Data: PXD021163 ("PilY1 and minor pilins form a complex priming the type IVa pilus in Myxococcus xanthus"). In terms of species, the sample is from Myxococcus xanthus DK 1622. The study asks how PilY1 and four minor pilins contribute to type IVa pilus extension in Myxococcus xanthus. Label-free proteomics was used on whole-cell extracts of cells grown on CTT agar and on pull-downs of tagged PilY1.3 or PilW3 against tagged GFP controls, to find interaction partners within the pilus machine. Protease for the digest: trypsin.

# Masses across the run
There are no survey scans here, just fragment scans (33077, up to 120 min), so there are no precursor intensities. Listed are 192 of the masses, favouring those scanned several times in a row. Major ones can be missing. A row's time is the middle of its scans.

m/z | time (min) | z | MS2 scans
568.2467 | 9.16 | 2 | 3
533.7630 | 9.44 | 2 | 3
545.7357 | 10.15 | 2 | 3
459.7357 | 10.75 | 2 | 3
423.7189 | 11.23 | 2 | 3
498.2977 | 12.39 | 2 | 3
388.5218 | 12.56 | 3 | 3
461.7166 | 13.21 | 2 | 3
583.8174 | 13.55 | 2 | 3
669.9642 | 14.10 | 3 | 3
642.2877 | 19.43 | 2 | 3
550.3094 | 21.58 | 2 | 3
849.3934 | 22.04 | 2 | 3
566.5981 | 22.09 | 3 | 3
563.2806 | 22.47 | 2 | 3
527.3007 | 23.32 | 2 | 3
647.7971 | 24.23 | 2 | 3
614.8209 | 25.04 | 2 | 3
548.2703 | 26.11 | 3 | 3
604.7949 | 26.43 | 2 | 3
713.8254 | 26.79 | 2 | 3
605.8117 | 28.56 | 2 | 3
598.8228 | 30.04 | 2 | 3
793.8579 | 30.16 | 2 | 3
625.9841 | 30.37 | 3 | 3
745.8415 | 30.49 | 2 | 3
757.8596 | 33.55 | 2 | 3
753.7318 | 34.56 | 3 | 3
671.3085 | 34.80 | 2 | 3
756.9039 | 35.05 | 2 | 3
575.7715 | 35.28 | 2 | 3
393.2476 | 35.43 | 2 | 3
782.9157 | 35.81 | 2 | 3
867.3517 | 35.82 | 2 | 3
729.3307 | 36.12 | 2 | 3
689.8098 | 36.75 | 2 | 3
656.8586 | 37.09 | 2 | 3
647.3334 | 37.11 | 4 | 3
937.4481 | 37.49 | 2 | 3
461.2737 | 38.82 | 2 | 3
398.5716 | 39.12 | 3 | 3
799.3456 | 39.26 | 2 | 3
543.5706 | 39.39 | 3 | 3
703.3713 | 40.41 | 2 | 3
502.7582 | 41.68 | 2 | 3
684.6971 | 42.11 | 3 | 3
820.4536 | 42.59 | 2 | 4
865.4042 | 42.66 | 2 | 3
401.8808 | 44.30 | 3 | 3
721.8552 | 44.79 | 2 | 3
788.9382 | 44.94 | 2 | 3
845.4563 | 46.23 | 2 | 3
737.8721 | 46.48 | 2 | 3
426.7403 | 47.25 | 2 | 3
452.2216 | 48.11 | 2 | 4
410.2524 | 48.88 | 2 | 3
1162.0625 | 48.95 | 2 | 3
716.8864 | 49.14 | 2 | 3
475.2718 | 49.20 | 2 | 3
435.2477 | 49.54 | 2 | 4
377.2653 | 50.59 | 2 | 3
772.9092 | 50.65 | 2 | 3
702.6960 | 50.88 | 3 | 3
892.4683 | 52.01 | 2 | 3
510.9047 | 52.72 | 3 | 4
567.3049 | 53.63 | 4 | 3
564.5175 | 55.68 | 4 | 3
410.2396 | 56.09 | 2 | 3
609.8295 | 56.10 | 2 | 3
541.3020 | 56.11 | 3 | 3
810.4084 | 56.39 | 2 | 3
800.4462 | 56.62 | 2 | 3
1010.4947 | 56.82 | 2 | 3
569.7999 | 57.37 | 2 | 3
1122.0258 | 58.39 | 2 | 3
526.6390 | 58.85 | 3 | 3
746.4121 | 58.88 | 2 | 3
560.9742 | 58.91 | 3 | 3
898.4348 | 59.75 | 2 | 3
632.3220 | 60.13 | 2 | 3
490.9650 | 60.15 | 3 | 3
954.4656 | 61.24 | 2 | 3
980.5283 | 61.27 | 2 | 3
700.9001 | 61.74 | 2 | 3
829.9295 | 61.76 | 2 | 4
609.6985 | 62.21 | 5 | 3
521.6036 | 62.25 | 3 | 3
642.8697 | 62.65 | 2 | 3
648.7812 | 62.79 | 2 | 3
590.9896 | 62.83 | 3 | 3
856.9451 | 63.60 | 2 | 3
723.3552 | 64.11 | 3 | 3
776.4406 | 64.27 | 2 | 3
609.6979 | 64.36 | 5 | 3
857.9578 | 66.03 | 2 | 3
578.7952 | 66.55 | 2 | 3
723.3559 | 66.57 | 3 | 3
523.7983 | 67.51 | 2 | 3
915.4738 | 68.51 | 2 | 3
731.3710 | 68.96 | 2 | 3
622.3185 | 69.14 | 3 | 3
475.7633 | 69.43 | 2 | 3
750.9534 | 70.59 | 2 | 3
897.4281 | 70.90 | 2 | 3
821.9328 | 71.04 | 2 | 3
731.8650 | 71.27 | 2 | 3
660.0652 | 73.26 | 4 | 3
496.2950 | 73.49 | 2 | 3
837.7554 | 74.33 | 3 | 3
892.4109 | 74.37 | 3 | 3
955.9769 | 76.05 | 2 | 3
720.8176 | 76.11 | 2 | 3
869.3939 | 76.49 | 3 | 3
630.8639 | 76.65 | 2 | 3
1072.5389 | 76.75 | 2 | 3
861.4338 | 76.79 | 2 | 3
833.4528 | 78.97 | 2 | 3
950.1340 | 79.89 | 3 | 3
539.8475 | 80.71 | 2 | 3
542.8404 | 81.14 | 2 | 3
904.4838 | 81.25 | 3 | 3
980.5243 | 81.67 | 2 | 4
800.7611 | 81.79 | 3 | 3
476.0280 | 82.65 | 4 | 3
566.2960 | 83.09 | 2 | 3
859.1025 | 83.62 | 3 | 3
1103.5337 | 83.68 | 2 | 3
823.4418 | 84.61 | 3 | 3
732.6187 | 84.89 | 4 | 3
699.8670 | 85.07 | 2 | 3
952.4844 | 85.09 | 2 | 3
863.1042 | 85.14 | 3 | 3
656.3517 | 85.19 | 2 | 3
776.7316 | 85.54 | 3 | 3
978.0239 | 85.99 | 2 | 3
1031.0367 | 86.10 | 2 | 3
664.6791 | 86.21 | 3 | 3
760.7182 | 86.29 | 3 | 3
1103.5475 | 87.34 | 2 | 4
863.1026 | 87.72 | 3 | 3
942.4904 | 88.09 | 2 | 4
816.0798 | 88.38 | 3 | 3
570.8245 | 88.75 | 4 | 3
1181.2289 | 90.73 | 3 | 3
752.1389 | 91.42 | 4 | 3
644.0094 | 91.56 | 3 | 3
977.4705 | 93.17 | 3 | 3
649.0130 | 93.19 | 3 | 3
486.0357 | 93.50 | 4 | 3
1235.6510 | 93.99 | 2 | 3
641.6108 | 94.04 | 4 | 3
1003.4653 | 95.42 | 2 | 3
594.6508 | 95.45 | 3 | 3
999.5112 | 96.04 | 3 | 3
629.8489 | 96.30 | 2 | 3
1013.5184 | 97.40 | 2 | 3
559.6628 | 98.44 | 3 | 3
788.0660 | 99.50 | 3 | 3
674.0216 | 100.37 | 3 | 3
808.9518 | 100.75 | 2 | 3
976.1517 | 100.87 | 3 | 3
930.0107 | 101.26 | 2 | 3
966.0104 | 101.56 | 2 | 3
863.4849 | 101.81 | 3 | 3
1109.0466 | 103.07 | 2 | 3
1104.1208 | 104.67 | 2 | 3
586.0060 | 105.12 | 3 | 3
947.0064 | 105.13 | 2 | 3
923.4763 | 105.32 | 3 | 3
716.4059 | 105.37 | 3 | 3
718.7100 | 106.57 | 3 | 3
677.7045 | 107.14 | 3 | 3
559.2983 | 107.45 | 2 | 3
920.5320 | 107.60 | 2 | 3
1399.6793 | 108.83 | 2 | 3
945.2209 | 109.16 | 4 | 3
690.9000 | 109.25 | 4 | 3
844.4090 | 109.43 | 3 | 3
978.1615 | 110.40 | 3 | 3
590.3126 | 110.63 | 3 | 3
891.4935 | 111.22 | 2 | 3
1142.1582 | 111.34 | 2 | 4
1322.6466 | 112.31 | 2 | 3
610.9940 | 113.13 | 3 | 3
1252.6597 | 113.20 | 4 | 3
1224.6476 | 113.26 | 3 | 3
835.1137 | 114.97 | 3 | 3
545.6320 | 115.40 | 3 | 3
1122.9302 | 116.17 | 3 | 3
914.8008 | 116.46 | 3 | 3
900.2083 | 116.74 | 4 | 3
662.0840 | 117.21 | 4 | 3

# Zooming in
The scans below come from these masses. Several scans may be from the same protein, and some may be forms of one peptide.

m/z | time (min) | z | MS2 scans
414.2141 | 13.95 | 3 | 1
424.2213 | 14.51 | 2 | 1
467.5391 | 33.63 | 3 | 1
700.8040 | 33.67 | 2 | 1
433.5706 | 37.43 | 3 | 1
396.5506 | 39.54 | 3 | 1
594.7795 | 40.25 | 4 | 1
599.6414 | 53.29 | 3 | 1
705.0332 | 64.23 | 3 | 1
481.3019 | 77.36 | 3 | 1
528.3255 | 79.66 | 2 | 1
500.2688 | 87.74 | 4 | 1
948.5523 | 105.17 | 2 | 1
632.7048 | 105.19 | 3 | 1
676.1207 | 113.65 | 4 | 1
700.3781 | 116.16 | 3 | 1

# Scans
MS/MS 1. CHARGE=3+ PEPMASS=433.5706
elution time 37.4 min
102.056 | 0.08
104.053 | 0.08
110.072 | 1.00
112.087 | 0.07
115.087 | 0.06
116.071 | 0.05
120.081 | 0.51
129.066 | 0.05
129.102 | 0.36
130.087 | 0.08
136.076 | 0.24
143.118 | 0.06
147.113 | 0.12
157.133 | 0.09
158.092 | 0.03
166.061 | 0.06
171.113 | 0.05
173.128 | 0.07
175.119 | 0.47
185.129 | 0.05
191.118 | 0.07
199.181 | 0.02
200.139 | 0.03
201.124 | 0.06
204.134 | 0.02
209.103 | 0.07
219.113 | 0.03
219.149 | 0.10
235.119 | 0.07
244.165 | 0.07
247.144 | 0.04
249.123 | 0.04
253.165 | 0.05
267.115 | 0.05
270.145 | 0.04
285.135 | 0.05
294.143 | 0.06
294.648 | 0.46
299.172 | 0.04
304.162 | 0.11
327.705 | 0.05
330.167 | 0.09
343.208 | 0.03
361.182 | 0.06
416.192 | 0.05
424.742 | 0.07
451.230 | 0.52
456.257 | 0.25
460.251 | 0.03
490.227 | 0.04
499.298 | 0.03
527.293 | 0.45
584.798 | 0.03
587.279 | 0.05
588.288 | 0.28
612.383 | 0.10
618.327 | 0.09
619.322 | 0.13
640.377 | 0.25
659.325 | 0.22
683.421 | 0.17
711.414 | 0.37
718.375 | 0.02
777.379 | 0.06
Peak labels: immonium H (110.072) | y3 (451.230) | immonium F (120.081) | y1 (175.119) | y4(2+) (294.648) | b5 (527.293) | b7 (711.414) | y4 (588.288) | b6 (640.377) | b4 (456.257) | y5 (659.325) | a7 (683.421) | y2 (304.162) | a6 (612.383) | int(AL-28) (157.133) | y5(2+) (330.167) | immonium E (102.056) | int(AH) (209.103) | b8(2+) (424.742) | immonium R-17 (112.087) | b2-17 (253.165) | int(AL) (185.129) | int(HF) (285.135) | y10-17(2+) (584.798) | a5 (499.298) | y1-17 (158.092)
Top hit: LRADALAHFER
Confidence in the match: 99%

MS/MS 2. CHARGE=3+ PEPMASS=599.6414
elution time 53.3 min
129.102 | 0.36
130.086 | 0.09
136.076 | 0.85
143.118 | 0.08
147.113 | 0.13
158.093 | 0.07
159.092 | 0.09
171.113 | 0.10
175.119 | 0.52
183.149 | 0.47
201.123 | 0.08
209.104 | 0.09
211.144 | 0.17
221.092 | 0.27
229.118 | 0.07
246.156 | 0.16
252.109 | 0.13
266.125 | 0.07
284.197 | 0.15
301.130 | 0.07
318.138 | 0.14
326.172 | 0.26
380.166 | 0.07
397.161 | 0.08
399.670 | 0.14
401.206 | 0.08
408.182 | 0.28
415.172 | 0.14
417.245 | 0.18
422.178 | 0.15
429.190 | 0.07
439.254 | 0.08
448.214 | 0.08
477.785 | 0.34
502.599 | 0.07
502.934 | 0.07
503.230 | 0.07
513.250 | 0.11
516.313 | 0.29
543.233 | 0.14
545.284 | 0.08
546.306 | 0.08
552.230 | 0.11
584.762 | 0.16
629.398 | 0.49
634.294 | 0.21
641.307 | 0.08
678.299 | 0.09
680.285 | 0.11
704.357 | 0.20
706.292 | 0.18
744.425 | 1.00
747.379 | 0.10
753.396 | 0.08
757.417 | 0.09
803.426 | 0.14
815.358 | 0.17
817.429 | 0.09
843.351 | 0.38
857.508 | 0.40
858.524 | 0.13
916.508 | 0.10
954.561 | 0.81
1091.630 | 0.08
Peak labels: y6 (744.425) | immonium Y (136.076) | y8 (954.561) | y1 (175.119) | y5 (629.398) | int(PL-28) (183.149) | y7 (857.508) | b7 (843.351) | y8(2+) (477.785) | y4 (516.313) | b2 (221.092) | int(PLD) (326.172) | b6 (706.292) | y3 (417.245) | a7 (815.358) | int(PL) (211.144) | b10(2+) (584.762) | b7(2+) (422.178) | b5 (543.233) | int(HNY) (415.172) | int(HN) (252.109) | int(HNYH) (552.230) | b13(2+) (747.379) | y14(2+) (817.429) | int(AH) (209.104) | a6 (678.299) | y14(3+) (545.284) | y12(2+) (753.396) | b11(2+) (641.307) | int(LD-28) (201.123) | int(PLDL) (439.254) | y12(3+) isotope (502.934) | int(GAHN) (380.166) | b4 (429.190) | int(GAH) (266.125) | int(LD) (229.118) | y1-17 (158.093) | int(YH) (301.130) | y12(3+) (502.599)
Top hit: YGAHNYHPLDLVIER
Confidence in the match: 99%

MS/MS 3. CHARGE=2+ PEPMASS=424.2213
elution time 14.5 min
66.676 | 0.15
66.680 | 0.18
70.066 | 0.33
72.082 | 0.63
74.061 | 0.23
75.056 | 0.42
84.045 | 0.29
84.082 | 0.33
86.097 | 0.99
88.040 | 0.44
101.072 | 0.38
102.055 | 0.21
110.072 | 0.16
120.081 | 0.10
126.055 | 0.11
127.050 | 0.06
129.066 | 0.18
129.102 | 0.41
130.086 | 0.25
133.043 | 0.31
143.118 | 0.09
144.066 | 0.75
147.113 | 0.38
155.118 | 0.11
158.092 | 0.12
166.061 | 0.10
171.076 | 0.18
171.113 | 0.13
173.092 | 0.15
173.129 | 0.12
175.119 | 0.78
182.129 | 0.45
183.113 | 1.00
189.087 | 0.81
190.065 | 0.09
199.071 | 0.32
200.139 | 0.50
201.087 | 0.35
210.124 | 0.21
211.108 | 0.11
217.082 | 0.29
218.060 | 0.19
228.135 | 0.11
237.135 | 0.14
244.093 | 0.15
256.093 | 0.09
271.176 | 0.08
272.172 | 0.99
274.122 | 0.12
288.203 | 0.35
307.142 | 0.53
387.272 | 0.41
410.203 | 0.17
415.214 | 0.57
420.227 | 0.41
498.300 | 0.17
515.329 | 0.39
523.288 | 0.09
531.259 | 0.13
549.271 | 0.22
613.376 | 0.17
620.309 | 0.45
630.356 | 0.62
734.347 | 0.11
Peak labels: immonium L/I (86.097) | immonium V (72.082) | p-18(2+) (415.214) | y2 (307.142) | a2 (200.139) | y5 (620.309) | y1-18 (129.102) | y3 (420.227) | a1 (101.072) | y1 (147.113) | immonium K-17 (84.082) | immonium C(cam) (133.043) | immonium E-18 (84.045) | y1-17 (130.086) | y4 (549.271) | immonium E (102.055) | b2-18 (210.124) | b4-18 (410.203) | y4-18 (531.259) | b2 (228.135) | b2-17 (211.108) | b5-18 (523.288) | a3 (271.176)
Top hit: QVAELC(+57.02)K
Confidence in the match: 99%

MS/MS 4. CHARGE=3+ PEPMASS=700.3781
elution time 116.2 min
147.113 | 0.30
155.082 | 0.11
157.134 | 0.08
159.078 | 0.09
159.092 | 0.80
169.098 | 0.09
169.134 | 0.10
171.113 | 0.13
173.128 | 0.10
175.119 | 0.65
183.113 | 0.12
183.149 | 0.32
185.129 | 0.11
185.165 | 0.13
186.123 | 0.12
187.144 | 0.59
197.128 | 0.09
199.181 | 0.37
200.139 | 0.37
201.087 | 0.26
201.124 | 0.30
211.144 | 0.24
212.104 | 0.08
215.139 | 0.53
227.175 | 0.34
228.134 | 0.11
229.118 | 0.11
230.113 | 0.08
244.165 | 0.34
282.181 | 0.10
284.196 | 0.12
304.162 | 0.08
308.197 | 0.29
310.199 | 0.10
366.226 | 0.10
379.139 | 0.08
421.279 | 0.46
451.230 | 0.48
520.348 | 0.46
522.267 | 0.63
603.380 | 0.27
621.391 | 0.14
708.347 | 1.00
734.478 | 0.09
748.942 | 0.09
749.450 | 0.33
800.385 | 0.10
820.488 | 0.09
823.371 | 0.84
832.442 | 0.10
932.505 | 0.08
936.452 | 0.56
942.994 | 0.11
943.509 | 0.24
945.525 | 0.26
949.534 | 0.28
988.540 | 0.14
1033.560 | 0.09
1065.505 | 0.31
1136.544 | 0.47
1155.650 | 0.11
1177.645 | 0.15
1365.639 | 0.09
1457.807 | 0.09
Peak labels: y5 (708.347) | y6 (823.371) | immonium W (159.092) | y1 (175.119) | y4 (522.267) | a2 (187.144) | y7 (936.452) | b2 (215.139) | y3 (451.230) | y9 (1136.544) | int(PPLIV) (520.348) | int(PPLI) (421.279) | int(LI-28) (199.181) | int(LI) (227.175) | int(PL-28) (183.149) | y8 (1065.505) | int(VT) (201.124) | int(PPL) (308.197) | int(AE) (201.087) | int(PL) (211.144) | a3 (284.196) | int(VT-18) (183.113) | y16(2+) (942.994) | int(LD) (229.118) | int(VT-28) (173.128) | b7 (734.478) | y11 (1365.639) | b2-18 (197.128) | y2 (304.162) | int(TQ) (230.113) | int(TQ-18) (212.104)
Top hit: LTPPLIVTQAELDWAFER
Confidence in the match: 98%

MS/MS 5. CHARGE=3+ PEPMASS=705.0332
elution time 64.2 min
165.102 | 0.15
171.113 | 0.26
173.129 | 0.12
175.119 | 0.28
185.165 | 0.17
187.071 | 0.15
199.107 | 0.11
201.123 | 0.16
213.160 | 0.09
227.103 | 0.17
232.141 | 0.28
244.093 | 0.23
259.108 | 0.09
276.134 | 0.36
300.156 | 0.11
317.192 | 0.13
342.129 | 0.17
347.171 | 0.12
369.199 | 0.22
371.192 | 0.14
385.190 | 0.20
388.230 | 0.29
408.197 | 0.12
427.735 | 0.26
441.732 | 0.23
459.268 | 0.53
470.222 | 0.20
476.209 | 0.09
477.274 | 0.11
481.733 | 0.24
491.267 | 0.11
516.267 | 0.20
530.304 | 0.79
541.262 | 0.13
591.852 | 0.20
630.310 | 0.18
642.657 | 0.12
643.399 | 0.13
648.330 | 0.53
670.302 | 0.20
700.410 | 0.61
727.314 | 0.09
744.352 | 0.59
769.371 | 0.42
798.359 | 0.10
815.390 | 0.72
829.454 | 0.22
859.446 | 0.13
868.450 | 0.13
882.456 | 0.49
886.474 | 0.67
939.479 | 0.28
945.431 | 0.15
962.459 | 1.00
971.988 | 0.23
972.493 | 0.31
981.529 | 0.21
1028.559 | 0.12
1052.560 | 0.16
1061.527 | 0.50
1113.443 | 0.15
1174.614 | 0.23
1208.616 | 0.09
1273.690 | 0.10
Peak labels: y8 (962.459) | y7 (815.390) | y6 (744.352) | y17(3+) (648.330) | y9 (1061.527) | y17(2+) isotope (972.493) | b9 (939.479) | y1 (175.119) | y2 (232.141) | b2 (171.113) | y8(2+) (481.733) | y17(2+) (971.988) | y10 (1174.614) | y3 (369.199) | int(PEDKAE) (670.302) | int(PEDK) (470.222) | y4 (516.267) | y5 (630.310) | int(PED) (342.129) | b10 (1052.560) | y8-17 (945.431) | int(PEDKA) (541.262) | y7(2+) (408.197) | int(AEV) (300.156) | y7-17 (798.359) | y11 (1273.690)
Top hit: GIPEDKAEVIVFANNFHGR
Confidence in the match: 99%
Looks chimeric with: FQAESYGSQDLGEGLAAAAAR (3+), giving b2 (276.134) | y3 (317.192) | b3 (347.171) | y4 (388.230) | y5 (459.268) | y6 (530.304) | y8 (700.410) | y9 (829.454) | y10 (886.474) | b10 (1113.443)

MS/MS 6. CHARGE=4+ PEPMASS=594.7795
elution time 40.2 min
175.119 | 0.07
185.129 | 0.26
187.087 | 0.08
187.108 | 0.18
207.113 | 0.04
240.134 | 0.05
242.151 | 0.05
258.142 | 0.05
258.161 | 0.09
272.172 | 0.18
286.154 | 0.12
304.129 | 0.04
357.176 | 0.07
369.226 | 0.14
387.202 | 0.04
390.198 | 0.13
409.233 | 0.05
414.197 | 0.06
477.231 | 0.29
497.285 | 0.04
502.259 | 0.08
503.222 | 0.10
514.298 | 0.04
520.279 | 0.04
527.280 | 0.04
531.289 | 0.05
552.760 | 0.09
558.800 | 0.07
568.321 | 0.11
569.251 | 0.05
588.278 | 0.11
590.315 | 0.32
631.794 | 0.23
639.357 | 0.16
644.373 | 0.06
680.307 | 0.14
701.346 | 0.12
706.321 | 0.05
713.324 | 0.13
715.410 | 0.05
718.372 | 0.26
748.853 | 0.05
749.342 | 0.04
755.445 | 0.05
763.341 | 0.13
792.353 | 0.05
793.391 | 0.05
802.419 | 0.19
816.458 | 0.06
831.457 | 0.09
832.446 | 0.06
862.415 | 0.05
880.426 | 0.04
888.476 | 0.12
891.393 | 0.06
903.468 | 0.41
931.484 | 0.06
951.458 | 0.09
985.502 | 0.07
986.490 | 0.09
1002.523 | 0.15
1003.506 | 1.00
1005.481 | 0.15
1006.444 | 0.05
Peak labels: y11(2+) (631.794) | y2 (272.172) | b5 (680.307) | y6 (763.341) | y12(2+) (713.324) | y10(2+) (588.278) | y8(2+) (503.222) | y9(2+) (552.760) | b8 (951.458) | b4-18 (502.259) | y1 (175.119) | y7 (891.393) | y3 (409.233) | y14(2+) (792.353) | y5 (706.321) | y13(2+) (748.853) | b6 (793.391) | b7-18 (862.415) | b4 (520.279) | b7 (880.426)
Top hit: KYLDC(+57.02)LSAYSAVNQGHC(+57.02)HPR
Confidence in the match: 99%
Looks chimeric with: ALDGLQLSGGEK (2+), giving b2 (185.129) | b4 (357.176) | y4 (390.198) | y5 (477.231) | y6 (590.315) | y7 (718.372) | y8 (831.457) | y9 (888.476) | y10 (1003.506)

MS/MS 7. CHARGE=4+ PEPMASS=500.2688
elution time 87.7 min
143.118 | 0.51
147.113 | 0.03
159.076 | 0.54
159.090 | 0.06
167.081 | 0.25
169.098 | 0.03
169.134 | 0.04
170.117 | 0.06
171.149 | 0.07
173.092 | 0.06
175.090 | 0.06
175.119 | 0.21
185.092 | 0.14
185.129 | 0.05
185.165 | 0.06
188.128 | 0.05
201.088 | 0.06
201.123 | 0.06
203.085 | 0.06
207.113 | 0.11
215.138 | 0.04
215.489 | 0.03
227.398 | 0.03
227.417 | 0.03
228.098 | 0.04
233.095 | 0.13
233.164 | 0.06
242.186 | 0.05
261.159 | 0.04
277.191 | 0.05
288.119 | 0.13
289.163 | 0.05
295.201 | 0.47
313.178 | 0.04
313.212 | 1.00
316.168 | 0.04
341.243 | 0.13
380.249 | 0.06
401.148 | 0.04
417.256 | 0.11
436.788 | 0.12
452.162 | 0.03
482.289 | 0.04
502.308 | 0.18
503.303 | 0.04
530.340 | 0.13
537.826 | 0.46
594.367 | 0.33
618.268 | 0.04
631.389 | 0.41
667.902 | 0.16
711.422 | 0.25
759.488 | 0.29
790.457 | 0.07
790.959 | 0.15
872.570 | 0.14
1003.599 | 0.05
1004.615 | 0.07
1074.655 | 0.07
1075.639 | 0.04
Peak labels: b2 (159.076) | y9(2+) (537.826) | y5 (631.389) | y10(2+) (594.367) | y6 (759.488) | y12(2+) (711.422) | y1 (175.119) | y8(2+) (502.308) | y11(2+) (667.902) | y7 (872.570) | b3 (288.119) | y4 (530.340) | y7(2+) (436.788) | y3 (417.256) | y14(2+) (790.457) | y9 (1074.655) | int(AM-28) (175.090) | int(AE) (201.088) | int(AM) (203.085) | int(FL-28) (233.164) | int(AE-28) (173.092) | y6(2+) (380.249) | y2 (289.163) | int(LA) (185.129) | int(LK) (242.186) | y8 (1003.599) | b4-18 (401.148) | int(FL) (261.159) | int(TL) (215.138) | int(LAM) (316.168)
Top hit: SAEMGTSFLAMLKTLKNR
Confidence in the match: 99%

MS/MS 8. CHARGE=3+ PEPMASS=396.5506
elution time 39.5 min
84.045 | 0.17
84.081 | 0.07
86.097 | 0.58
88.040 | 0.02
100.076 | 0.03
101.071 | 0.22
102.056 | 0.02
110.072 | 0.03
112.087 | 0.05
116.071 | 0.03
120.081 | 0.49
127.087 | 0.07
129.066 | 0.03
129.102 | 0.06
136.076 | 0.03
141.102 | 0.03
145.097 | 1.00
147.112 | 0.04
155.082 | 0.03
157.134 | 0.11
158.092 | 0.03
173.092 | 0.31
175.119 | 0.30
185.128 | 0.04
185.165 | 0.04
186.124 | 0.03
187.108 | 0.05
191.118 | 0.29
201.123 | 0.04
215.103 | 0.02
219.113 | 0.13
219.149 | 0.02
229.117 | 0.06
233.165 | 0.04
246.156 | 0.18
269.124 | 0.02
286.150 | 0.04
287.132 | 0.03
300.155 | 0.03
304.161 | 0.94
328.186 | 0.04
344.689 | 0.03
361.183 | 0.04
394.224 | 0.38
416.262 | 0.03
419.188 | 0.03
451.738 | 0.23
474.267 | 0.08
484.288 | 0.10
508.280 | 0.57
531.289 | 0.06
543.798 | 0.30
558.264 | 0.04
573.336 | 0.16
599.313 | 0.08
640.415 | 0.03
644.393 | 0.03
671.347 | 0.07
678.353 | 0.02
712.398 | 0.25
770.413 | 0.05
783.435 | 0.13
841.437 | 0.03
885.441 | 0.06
Peak labels: a2 (145.097) | y2 (304.161) | immonium L/I (86.097) | y8(2+) (508.280) | y6(2+) (394.224) | b2 (173.092) | y9(2+) (543.798) | y1 (175.119) | y7(2+) (451.738) | immonium E-18 (84.045) | int(AL-28) (157.134) | int(DVLR) (484.288) | y5-17 (671.347) | y7-17 (885.441) | int(LD) (229.117) | immonium R-17 (112.087) | int(DV-28) (187.108) | y6-17 (770.413) | int(AL) (185.128) | y4-17 (558.264) | int(LD-28) (201.123) | int(LDV) (328.186) | y2-18 (286.150) | y2-17 (287.132) | b2-18 (155.082) | y1-17 (158.092) | int(ALD) (300.155) | y5(2+) (344.689) | y3 (419.188) | immonium E (102.056) | int(DV) (215.103) | immonium D (88.040)
Top hit: TALDVLRDER
Confidence in the match: 99%

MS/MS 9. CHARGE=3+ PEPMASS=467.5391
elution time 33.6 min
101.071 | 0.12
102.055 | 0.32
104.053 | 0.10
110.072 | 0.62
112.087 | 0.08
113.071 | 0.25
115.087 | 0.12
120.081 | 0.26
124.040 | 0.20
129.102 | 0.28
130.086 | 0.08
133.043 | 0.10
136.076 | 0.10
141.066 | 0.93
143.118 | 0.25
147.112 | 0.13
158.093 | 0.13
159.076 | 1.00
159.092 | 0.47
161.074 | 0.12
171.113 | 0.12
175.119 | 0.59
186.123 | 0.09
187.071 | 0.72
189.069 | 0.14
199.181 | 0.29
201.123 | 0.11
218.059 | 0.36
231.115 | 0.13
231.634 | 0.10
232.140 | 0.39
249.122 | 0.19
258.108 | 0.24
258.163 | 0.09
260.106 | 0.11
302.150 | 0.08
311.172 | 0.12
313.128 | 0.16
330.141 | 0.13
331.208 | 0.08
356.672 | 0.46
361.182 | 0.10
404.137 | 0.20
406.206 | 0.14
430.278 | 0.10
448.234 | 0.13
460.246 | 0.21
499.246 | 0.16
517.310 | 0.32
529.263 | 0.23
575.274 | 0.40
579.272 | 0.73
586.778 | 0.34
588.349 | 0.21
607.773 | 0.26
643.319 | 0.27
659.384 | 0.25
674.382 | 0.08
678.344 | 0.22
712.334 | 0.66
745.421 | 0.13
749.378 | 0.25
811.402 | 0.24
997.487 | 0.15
Peak labels: a2 (159.076) | b2 (187.071) | y6 (712.334) | immonium H (110.072) | y1 (175.119) | immonium W (159.092) | y6(2+) (356.672) | y5 (575.274) | y2 (232.140) | int(GC(+57.02)) (218.059) | immonium E (102.055) | y10(2+) (607.773) | y7 (811.402) | y4 (460.246) | int(GC(+57.02)W) (404.137) | y8(2+) (499.246) | y8 (997.487) | y7(2+) (406.206) | y1-17 (158.093) | y3 (361.182) | immonium C(cam) (133.043) | immonium R-17 (112.087)
Top hit: GEGC(+57.02)WVHDVEGR
Confidence in the match: 99%
Looks chimeric with: ADAVMC(+57.02)LR (2+), giving b3 (258.108) | y3 (448.234) | y4 (579.272) | y5 (678.344) | y6 (749.378)

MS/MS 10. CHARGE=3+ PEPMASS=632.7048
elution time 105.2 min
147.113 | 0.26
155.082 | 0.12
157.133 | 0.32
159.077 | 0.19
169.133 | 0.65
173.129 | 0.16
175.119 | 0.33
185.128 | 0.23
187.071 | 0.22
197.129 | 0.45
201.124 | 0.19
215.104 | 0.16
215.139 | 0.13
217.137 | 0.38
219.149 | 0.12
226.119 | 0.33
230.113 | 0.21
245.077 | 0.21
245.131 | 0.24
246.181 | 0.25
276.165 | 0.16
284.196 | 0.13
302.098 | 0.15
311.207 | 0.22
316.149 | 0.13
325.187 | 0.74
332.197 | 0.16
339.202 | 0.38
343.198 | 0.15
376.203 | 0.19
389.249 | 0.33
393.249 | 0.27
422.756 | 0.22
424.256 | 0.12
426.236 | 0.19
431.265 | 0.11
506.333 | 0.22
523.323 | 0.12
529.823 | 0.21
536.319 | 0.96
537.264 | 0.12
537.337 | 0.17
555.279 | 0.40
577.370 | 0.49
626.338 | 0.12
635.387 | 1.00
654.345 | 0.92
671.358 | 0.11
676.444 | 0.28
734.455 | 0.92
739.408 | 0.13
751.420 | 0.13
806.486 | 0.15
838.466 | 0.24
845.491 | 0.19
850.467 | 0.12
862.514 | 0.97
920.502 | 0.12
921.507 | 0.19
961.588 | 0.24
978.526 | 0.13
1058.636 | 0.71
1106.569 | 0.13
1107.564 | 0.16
Peak labels: y5 (635.387) | y7 (862.514) | y4 (536.319) | y6 (734.455) | int(PVQ) (325.187) | y9 (1058.636) | int(VP-28) (169.133) | int(VP) (197.129) | int(PGALSE) (555.279) | b4 (339.202) | y1 (175.119) | y3 (389.249) | int(APG) (226.119) | a2 (157.133) | y8 (961.588) | b9 (838.466) | b2 (185.128) | y7-18(2+) (422.756) | a4 (311.207) | y9(2+) (529.823) | int(LS) (201.124) | int(PGALS) (426.236) | y7-17 (845.491) | y2 (276.165) | int(LS-28) (173.129) | int(LT) (215.139) | int(SEV) (316.149) | b6 (523.323) | int(PG) (155.082) | int(VPVQ) (424.256)
Top hit: LAPGALSEVPVQVVFLTR
Confidence in the match: 99%
Looks chimeric with: MLTQLTVDADEVALFVK (3+), giving y1 (147.113) | b2 (245.131) | y2 (246.181) | y3 (393.249) | y4 (506.333) | y5 (577.370) | y6 (676.444) | y8 (920.502) | y10 (1106.569)

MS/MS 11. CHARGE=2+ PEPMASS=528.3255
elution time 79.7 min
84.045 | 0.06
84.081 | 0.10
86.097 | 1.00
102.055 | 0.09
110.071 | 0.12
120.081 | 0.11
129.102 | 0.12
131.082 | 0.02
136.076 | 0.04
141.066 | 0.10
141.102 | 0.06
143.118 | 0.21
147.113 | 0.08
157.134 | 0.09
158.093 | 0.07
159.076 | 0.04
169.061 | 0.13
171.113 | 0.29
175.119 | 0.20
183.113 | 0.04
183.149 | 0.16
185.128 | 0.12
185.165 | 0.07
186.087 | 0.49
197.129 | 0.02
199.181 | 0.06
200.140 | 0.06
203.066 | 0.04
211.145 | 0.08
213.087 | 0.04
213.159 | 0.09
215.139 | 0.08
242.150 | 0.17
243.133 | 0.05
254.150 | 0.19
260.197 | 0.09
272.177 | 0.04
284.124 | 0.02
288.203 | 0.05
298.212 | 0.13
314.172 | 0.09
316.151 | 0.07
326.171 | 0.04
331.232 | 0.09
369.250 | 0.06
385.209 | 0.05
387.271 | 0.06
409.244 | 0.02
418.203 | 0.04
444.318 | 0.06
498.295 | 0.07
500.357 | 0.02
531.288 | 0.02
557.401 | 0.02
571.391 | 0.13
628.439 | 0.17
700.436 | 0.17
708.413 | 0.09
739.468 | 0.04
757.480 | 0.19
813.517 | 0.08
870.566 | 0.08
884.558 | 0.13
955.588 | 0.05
Peak labels: immonium L/I (86.097) | b2 (186.087) | y7 (757.480) | y6 (628.439) | int(ALL) (298.212) | b2-17 (169.061) | y1-18 (129.102) | immonium K-17 (84.081) | immonium E (102.055) | int(IEA) (314.172) | y3 (331.232) | y2 (260.197) | y1 (147.113) | y8 (870.566) | a2 (158.093) | y4 (444.318) | int(ALLA) (369.250) | immonium E-18 (84.045) | y7-18 (739.468) | y5 (557.401)
Top hit: ANIEALLALK
Confidence in the match: 99%

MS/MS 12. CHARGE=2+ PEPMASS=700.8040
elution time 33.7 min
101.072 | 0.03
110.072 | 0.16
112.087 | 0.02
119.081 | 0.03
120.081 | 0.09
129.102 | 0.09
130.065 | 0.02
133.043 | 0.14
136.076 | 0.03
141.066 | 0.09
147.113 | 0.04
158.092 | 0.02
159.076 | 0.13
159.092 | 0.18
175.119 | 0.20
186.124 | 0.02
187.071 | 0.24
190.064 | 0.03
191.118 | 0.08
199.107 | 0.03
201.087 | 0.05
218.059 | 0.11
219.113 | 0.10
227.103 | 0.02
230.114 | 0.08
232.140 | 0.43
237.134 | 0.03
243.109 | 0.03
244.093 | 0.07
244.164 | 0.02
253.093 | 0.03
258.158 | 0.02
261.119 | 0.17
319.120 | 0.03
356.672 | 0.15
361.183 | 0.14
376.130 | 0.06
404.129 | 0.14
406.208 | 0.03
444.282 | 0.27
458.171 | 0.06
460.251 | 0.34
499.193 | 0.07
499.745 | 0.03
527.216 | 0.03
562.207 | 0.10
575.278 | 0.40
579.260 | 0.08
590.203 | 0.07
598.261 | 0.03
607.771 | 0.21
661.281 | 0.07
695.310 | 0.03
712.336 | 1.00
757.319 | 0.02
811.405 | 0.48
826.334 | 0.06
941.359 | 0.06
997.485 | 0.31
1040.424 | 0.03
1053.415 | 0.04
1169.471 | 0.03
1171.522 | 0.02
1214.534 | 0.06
The same neutral mass as scan 9, at another charge and at about the same time. Shared peaks include scan 9's y4, y5, y6, y6(2+), y7, y7(2+), y8 and y10(2+).
Peak labels: y6 (712.336) | y7 (811.405) | y2 (232.140) | y5 (575.278) | y4 (460.251) | y8 (997.485) | b2 (187.071) | y10(2+) (607.771) | y1 (175.119) | immonium W (159.092) | immonium H (110.072) | y6(2+) (356.672) | immonium C(cam) (133.043) | y3 (361.183) | a2 (159.076) | int(GC(+57.02)) (218.059) | a5 (562.207) | y9(2+) (579.260) | b3 (244.093) | b5 (590.203) | b7 (826.334) | b8 (941.359) | y10 (1214.534) | int(GC(+57.02)-28) (190.064) | int(VH) (237.134) | b9 (1040.424) | b10 (1169.471) | int(HD) (253.093) | y6-17 (695.310) | y7(2+) (406.208) | y1-17 (158.092) | immonium R-17 (112.087)
Top hit: GEGC(+57.02)WVHDVEGR
Confidence in the match: 99%

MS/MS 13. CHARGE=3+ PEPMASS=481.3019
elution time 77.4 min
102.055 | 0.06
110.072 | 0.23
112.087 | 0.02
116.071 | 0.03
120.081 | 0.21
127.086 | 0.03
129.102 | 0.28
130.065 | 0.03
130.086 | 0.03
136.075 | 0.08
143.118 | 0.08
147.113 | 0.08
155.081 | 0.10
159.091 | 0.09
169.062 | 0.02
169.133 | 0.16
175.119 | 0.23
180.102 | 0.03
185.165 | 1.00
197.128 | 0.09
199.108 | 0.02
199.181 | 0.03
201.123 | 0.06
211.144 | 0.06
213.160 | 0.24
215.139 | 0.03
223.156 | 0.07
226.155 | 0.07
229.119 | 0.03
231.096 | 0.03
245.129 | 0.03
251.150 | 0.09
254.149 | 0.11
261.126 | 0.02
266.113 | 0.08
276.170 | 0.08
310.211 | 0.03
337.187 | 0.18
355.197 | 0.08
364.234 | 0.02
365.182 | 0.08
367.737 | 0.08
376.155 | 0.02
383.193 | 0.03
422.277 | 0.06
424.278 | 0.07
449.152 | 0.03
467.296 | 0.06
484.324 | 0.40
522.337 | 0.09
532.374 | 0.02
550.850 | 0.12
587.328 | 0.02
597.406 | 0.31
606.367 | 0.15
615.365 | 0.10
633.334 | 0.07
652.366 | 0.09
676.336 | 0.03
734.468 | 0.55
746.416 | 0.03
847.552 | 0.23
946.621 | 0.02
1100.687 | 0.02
Peak labels: a2 (185.165) | y6 (734.468) | y4 (484.324) | y5 (597.406) | b2 (213.160) | immonium H (110.072) | y7 (847.552) | y1 (175.119) | int(PV-28) (169.133) | y11-18(2+) (606.367) | y10(2+) (550.850) | int(GPV) (254.149) | int(GP) (155.081) | y11(2+) (615.365) | y9(2+) (522.337) | int(PV) (197.128) | int(LH) (251.150) | y6(2+) (367.737) | int(LH-28) (223.156) | y7(2+) (424.278) | int(VE-28) (201.123) | immonium E (102.055) | int(LP) (211.144) | y4-17 (467.296) | int(PVL) (310.211) | int(GP-28) (127.086) | int(VEGP) (383.193) | int(VE) (229.119) | y8 (946.621) | y10 (1100.687) | int(LHL) (364.234) | immonium R-17 (112.087)
Top hit: LVEGPVLHLPLVR
Confidence in the match: 99%

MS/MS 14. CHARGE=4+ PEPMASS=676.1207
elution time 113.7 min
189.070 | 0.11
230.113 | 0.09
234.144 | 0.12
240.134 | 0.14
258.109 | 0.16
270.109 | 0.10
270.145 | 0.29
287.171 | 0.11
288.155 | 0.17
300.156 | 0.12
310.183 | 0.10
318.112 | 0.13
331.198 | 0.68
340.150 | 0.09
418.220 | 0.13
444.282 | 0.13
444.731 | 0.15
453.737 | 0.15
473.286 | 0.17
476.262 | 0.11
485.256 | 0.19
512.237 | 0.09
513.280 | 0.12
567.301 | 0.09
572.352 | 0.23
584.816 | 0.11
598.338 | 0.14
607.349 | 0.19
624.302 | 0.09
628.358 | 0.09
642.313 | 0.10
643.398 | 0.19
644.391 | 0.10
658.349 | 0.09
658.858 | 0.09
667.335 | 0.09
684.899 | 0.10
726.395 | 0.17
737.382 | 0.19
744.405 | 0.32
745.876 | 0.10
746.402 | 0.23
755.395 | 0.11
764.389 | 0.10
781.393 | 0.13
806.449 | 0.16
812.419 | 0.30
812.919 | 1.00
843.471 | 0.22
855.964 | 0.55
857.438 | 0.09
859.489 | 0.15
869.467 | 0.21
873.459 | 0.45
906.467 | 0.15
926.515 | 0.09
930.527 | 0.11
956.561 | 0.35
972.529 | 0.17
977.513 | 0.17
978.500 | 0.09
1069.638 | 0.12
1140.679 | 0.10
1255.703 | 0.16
Peak labels: y3 (331.198) | b18(2+) (873.459) | y8 (956.561) | y6 (744.405) | y7 (843.471) | y5 (607.349) | y6-18 (726.395) | b10 (977.513) | int(GAE) (258.109) | y11 (1255.703) | b9(2+) (453.737) | b9-18(2+) (444.731) | b9 (906.467) | b3 (240.134) | y4 (444.282) | b16(2+) (781.393) | y9 (1069.638) | int(LVHY) (513.280) | int(LDA) (300.156) | y2 (234.144) | y12(2+) (684.899) | y10 (1140.679) | b12(2+) (567.301) | b14(2+) (667.335) | y11(2+) (628.358)
Top hit: APALSLHESAVGAELDAILVHYLPSK
Confidence in the match: 99%

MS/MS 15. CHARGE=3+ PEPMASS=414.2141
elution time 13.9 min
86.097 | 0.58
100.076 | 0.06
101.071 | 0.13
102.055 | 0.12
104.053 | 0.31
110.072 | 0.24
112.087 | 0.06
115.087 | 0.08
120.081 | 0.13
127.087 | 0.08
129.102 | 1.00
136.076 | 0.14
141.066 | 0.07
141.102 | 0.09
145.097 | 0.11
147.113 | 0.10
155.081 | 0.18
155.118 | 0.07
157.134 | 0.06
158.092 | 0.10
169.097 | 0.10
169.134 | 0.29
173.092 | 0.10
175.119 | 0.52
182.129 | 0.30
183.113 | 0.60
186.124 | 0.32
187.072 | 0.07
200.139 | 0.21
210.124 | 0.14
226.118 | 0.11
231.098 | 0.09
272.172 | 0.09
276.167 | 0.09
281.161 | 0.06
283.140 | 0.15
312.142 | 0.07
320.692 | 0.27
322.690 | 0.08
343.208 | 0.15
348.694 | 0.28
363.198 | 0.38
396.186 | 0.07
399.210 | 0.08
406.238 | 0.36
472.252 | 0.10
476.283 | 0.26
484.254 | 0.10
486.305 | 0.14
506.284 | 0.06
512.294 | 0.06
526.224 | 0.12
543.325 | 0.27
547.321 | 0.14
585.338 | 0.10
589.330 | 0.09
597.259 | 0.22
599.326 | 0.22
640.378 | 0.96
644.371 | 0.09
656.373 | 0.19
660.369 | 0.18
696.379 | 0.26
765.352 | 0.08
Peak labels: immonium L/I (86.097) | y1 (175.119) | y3 (363.198) | y4 (476.283) | immonium H (110.072) | b6 (597.259) | y5 (547.321) | b5 (526.224) | immonium E (102.055) | y1-17 (158.092) | y2 (276.167) | y6 (644.371) | b8 (765.352) | y6(2+) (322.690) | immonium R-17 (112.087)
Top hit: STEHAAPALSTR
Confidence in the match: 99%

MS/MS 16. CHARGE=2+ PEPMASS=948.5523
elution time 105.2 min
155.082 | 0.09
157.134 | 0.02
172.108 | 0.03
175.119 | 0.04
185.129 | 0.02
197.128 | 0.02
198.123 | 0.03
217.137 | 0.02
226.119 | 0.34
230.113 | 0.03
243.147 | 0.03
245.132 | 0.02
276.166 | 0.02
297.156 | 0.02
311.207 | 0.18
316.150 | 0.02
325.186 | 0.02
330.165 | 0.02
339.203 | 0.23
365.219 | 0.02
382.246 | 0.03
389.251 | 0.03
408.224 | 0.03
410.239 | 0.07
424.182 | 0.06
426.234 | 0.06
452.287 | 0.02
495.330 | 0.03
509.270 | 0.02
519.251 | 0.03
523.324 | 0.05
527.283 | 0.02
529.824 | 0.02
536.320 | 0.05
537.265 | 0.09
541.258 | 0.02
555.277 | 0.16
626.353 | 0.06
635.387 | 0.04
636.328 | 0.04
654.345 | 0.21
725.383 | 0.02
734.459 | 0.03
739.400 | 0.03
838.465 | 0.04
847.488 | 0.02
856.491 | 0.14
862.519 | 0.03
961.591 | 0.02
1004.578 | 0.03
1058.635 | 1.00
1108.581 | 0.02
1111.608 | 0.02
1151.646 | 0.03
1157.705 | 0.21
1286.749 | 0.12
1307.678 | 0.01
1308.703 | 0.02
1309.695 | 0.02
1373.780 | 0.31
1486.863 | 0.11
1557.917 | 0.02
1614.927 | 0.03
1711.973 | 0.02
Same neutral mass as scan 10, in a different charge state and at about the same time. The peaks in common include that scan's y3, y4, y5, y6, y7, y8, y9 and y9(2+).
Peak labels: y9 (1058.635) | int(APG) (226.119) | y12 (1373.780) | b4 (339.203) | y10 (1157.705) | a4 (311.207) | int(PGALSE) (555.277) | y16(2+) (856.491) | y11 (1286.749) | y13 (1486.863) | int(PG) (155.082) | b5 (410.239) | int(PGALS) (426.234) | b6 (523.324) | y4 (536.320) | y1 (175.119) | y5 (635.387) | b9 (838.465) | y7 (862.519) | y15 (1614.927) | a5 (382.246) | a6 (495.330) | y3 (389.251) | b8 (739.400) | y6 (734.459) | y16 (1711.973) | int(PVQ) (325.186) | y2 (276.166) | int(APGA) (297.156) | a2 (157.134) | y8 (961.591) | b2 (185.129) | int(LSE) (330.165) | y16-18(2+) (847.488) | int(VP) (197.128) | int(SEV) (316.150) | y9(2+) (529.824)
Top hit: LAPGALSEVPVQVVFLTR
Confidence in the match: 99%

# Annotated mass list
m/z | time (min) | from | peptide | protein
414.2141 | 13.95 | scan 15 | STEHAAPALSTR | rocD
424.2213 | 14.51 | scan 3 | QVAELC(+57.02)K | rocD
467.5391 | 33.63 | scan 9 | GEGC(+57.02)WVHDVEGR | rocD
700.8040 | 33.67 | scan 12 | GEGC(+57.02)WVHDVEGR | rocD
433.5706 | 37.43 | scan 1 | LRADALAHFER | sufD
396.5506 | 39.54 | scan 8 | TALDVLRDER | rocD
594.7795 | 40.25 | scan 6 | KYLDC(+57.02)LSAYSAVNQGHC(+57.02)HPR | rocD
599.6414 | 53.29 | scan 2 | YGAHNYHPLDLVIER | rocD
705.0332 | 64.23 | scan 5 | GIPEDKAEVIVFANNFHGR | rocD
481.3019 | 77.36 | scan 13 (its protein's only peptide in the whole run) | LVEGPVLHLPLVR | Lipoprotein (Q1CZA8) (rests on one peptide)
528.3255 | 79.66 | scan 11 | ANIEALLALK | sufD
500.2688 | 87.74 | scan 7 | SAEMGTSFLAMLKTLKNR | rocD
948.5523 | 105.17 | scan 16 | LAPGALSEVPVQVVFLTR | sufD
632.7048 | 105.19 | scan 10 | LAPGALSEVPVQVVFLTR | sufD
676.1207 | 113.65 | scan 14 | APALSLHESAVGAELDAILVHYLPSK | Patatin-like phospholipase family protein (Q1DAW9)
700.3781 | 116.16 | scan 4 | LTPPLIVTQAELDWAFER | rocD

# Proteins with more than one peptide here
- Scans 1, 10, 11 and 16: 3 peptides of FeS assembly protein SufD (sufD, Q1DD58). These scans cover residues 31-41, 160-177 and 426-435 of its 446 residues.
- Scans 2, 3, 4, 5, 6, 7, 8, 9, 12 and 15: 9 peptides of ornithine aminotransferase (rocD, Q1CVT9). These scans cover residues 2-13, 22-68, 134-152, 219-225, 306-315, 320-337 and 381-398 of its 406 residues.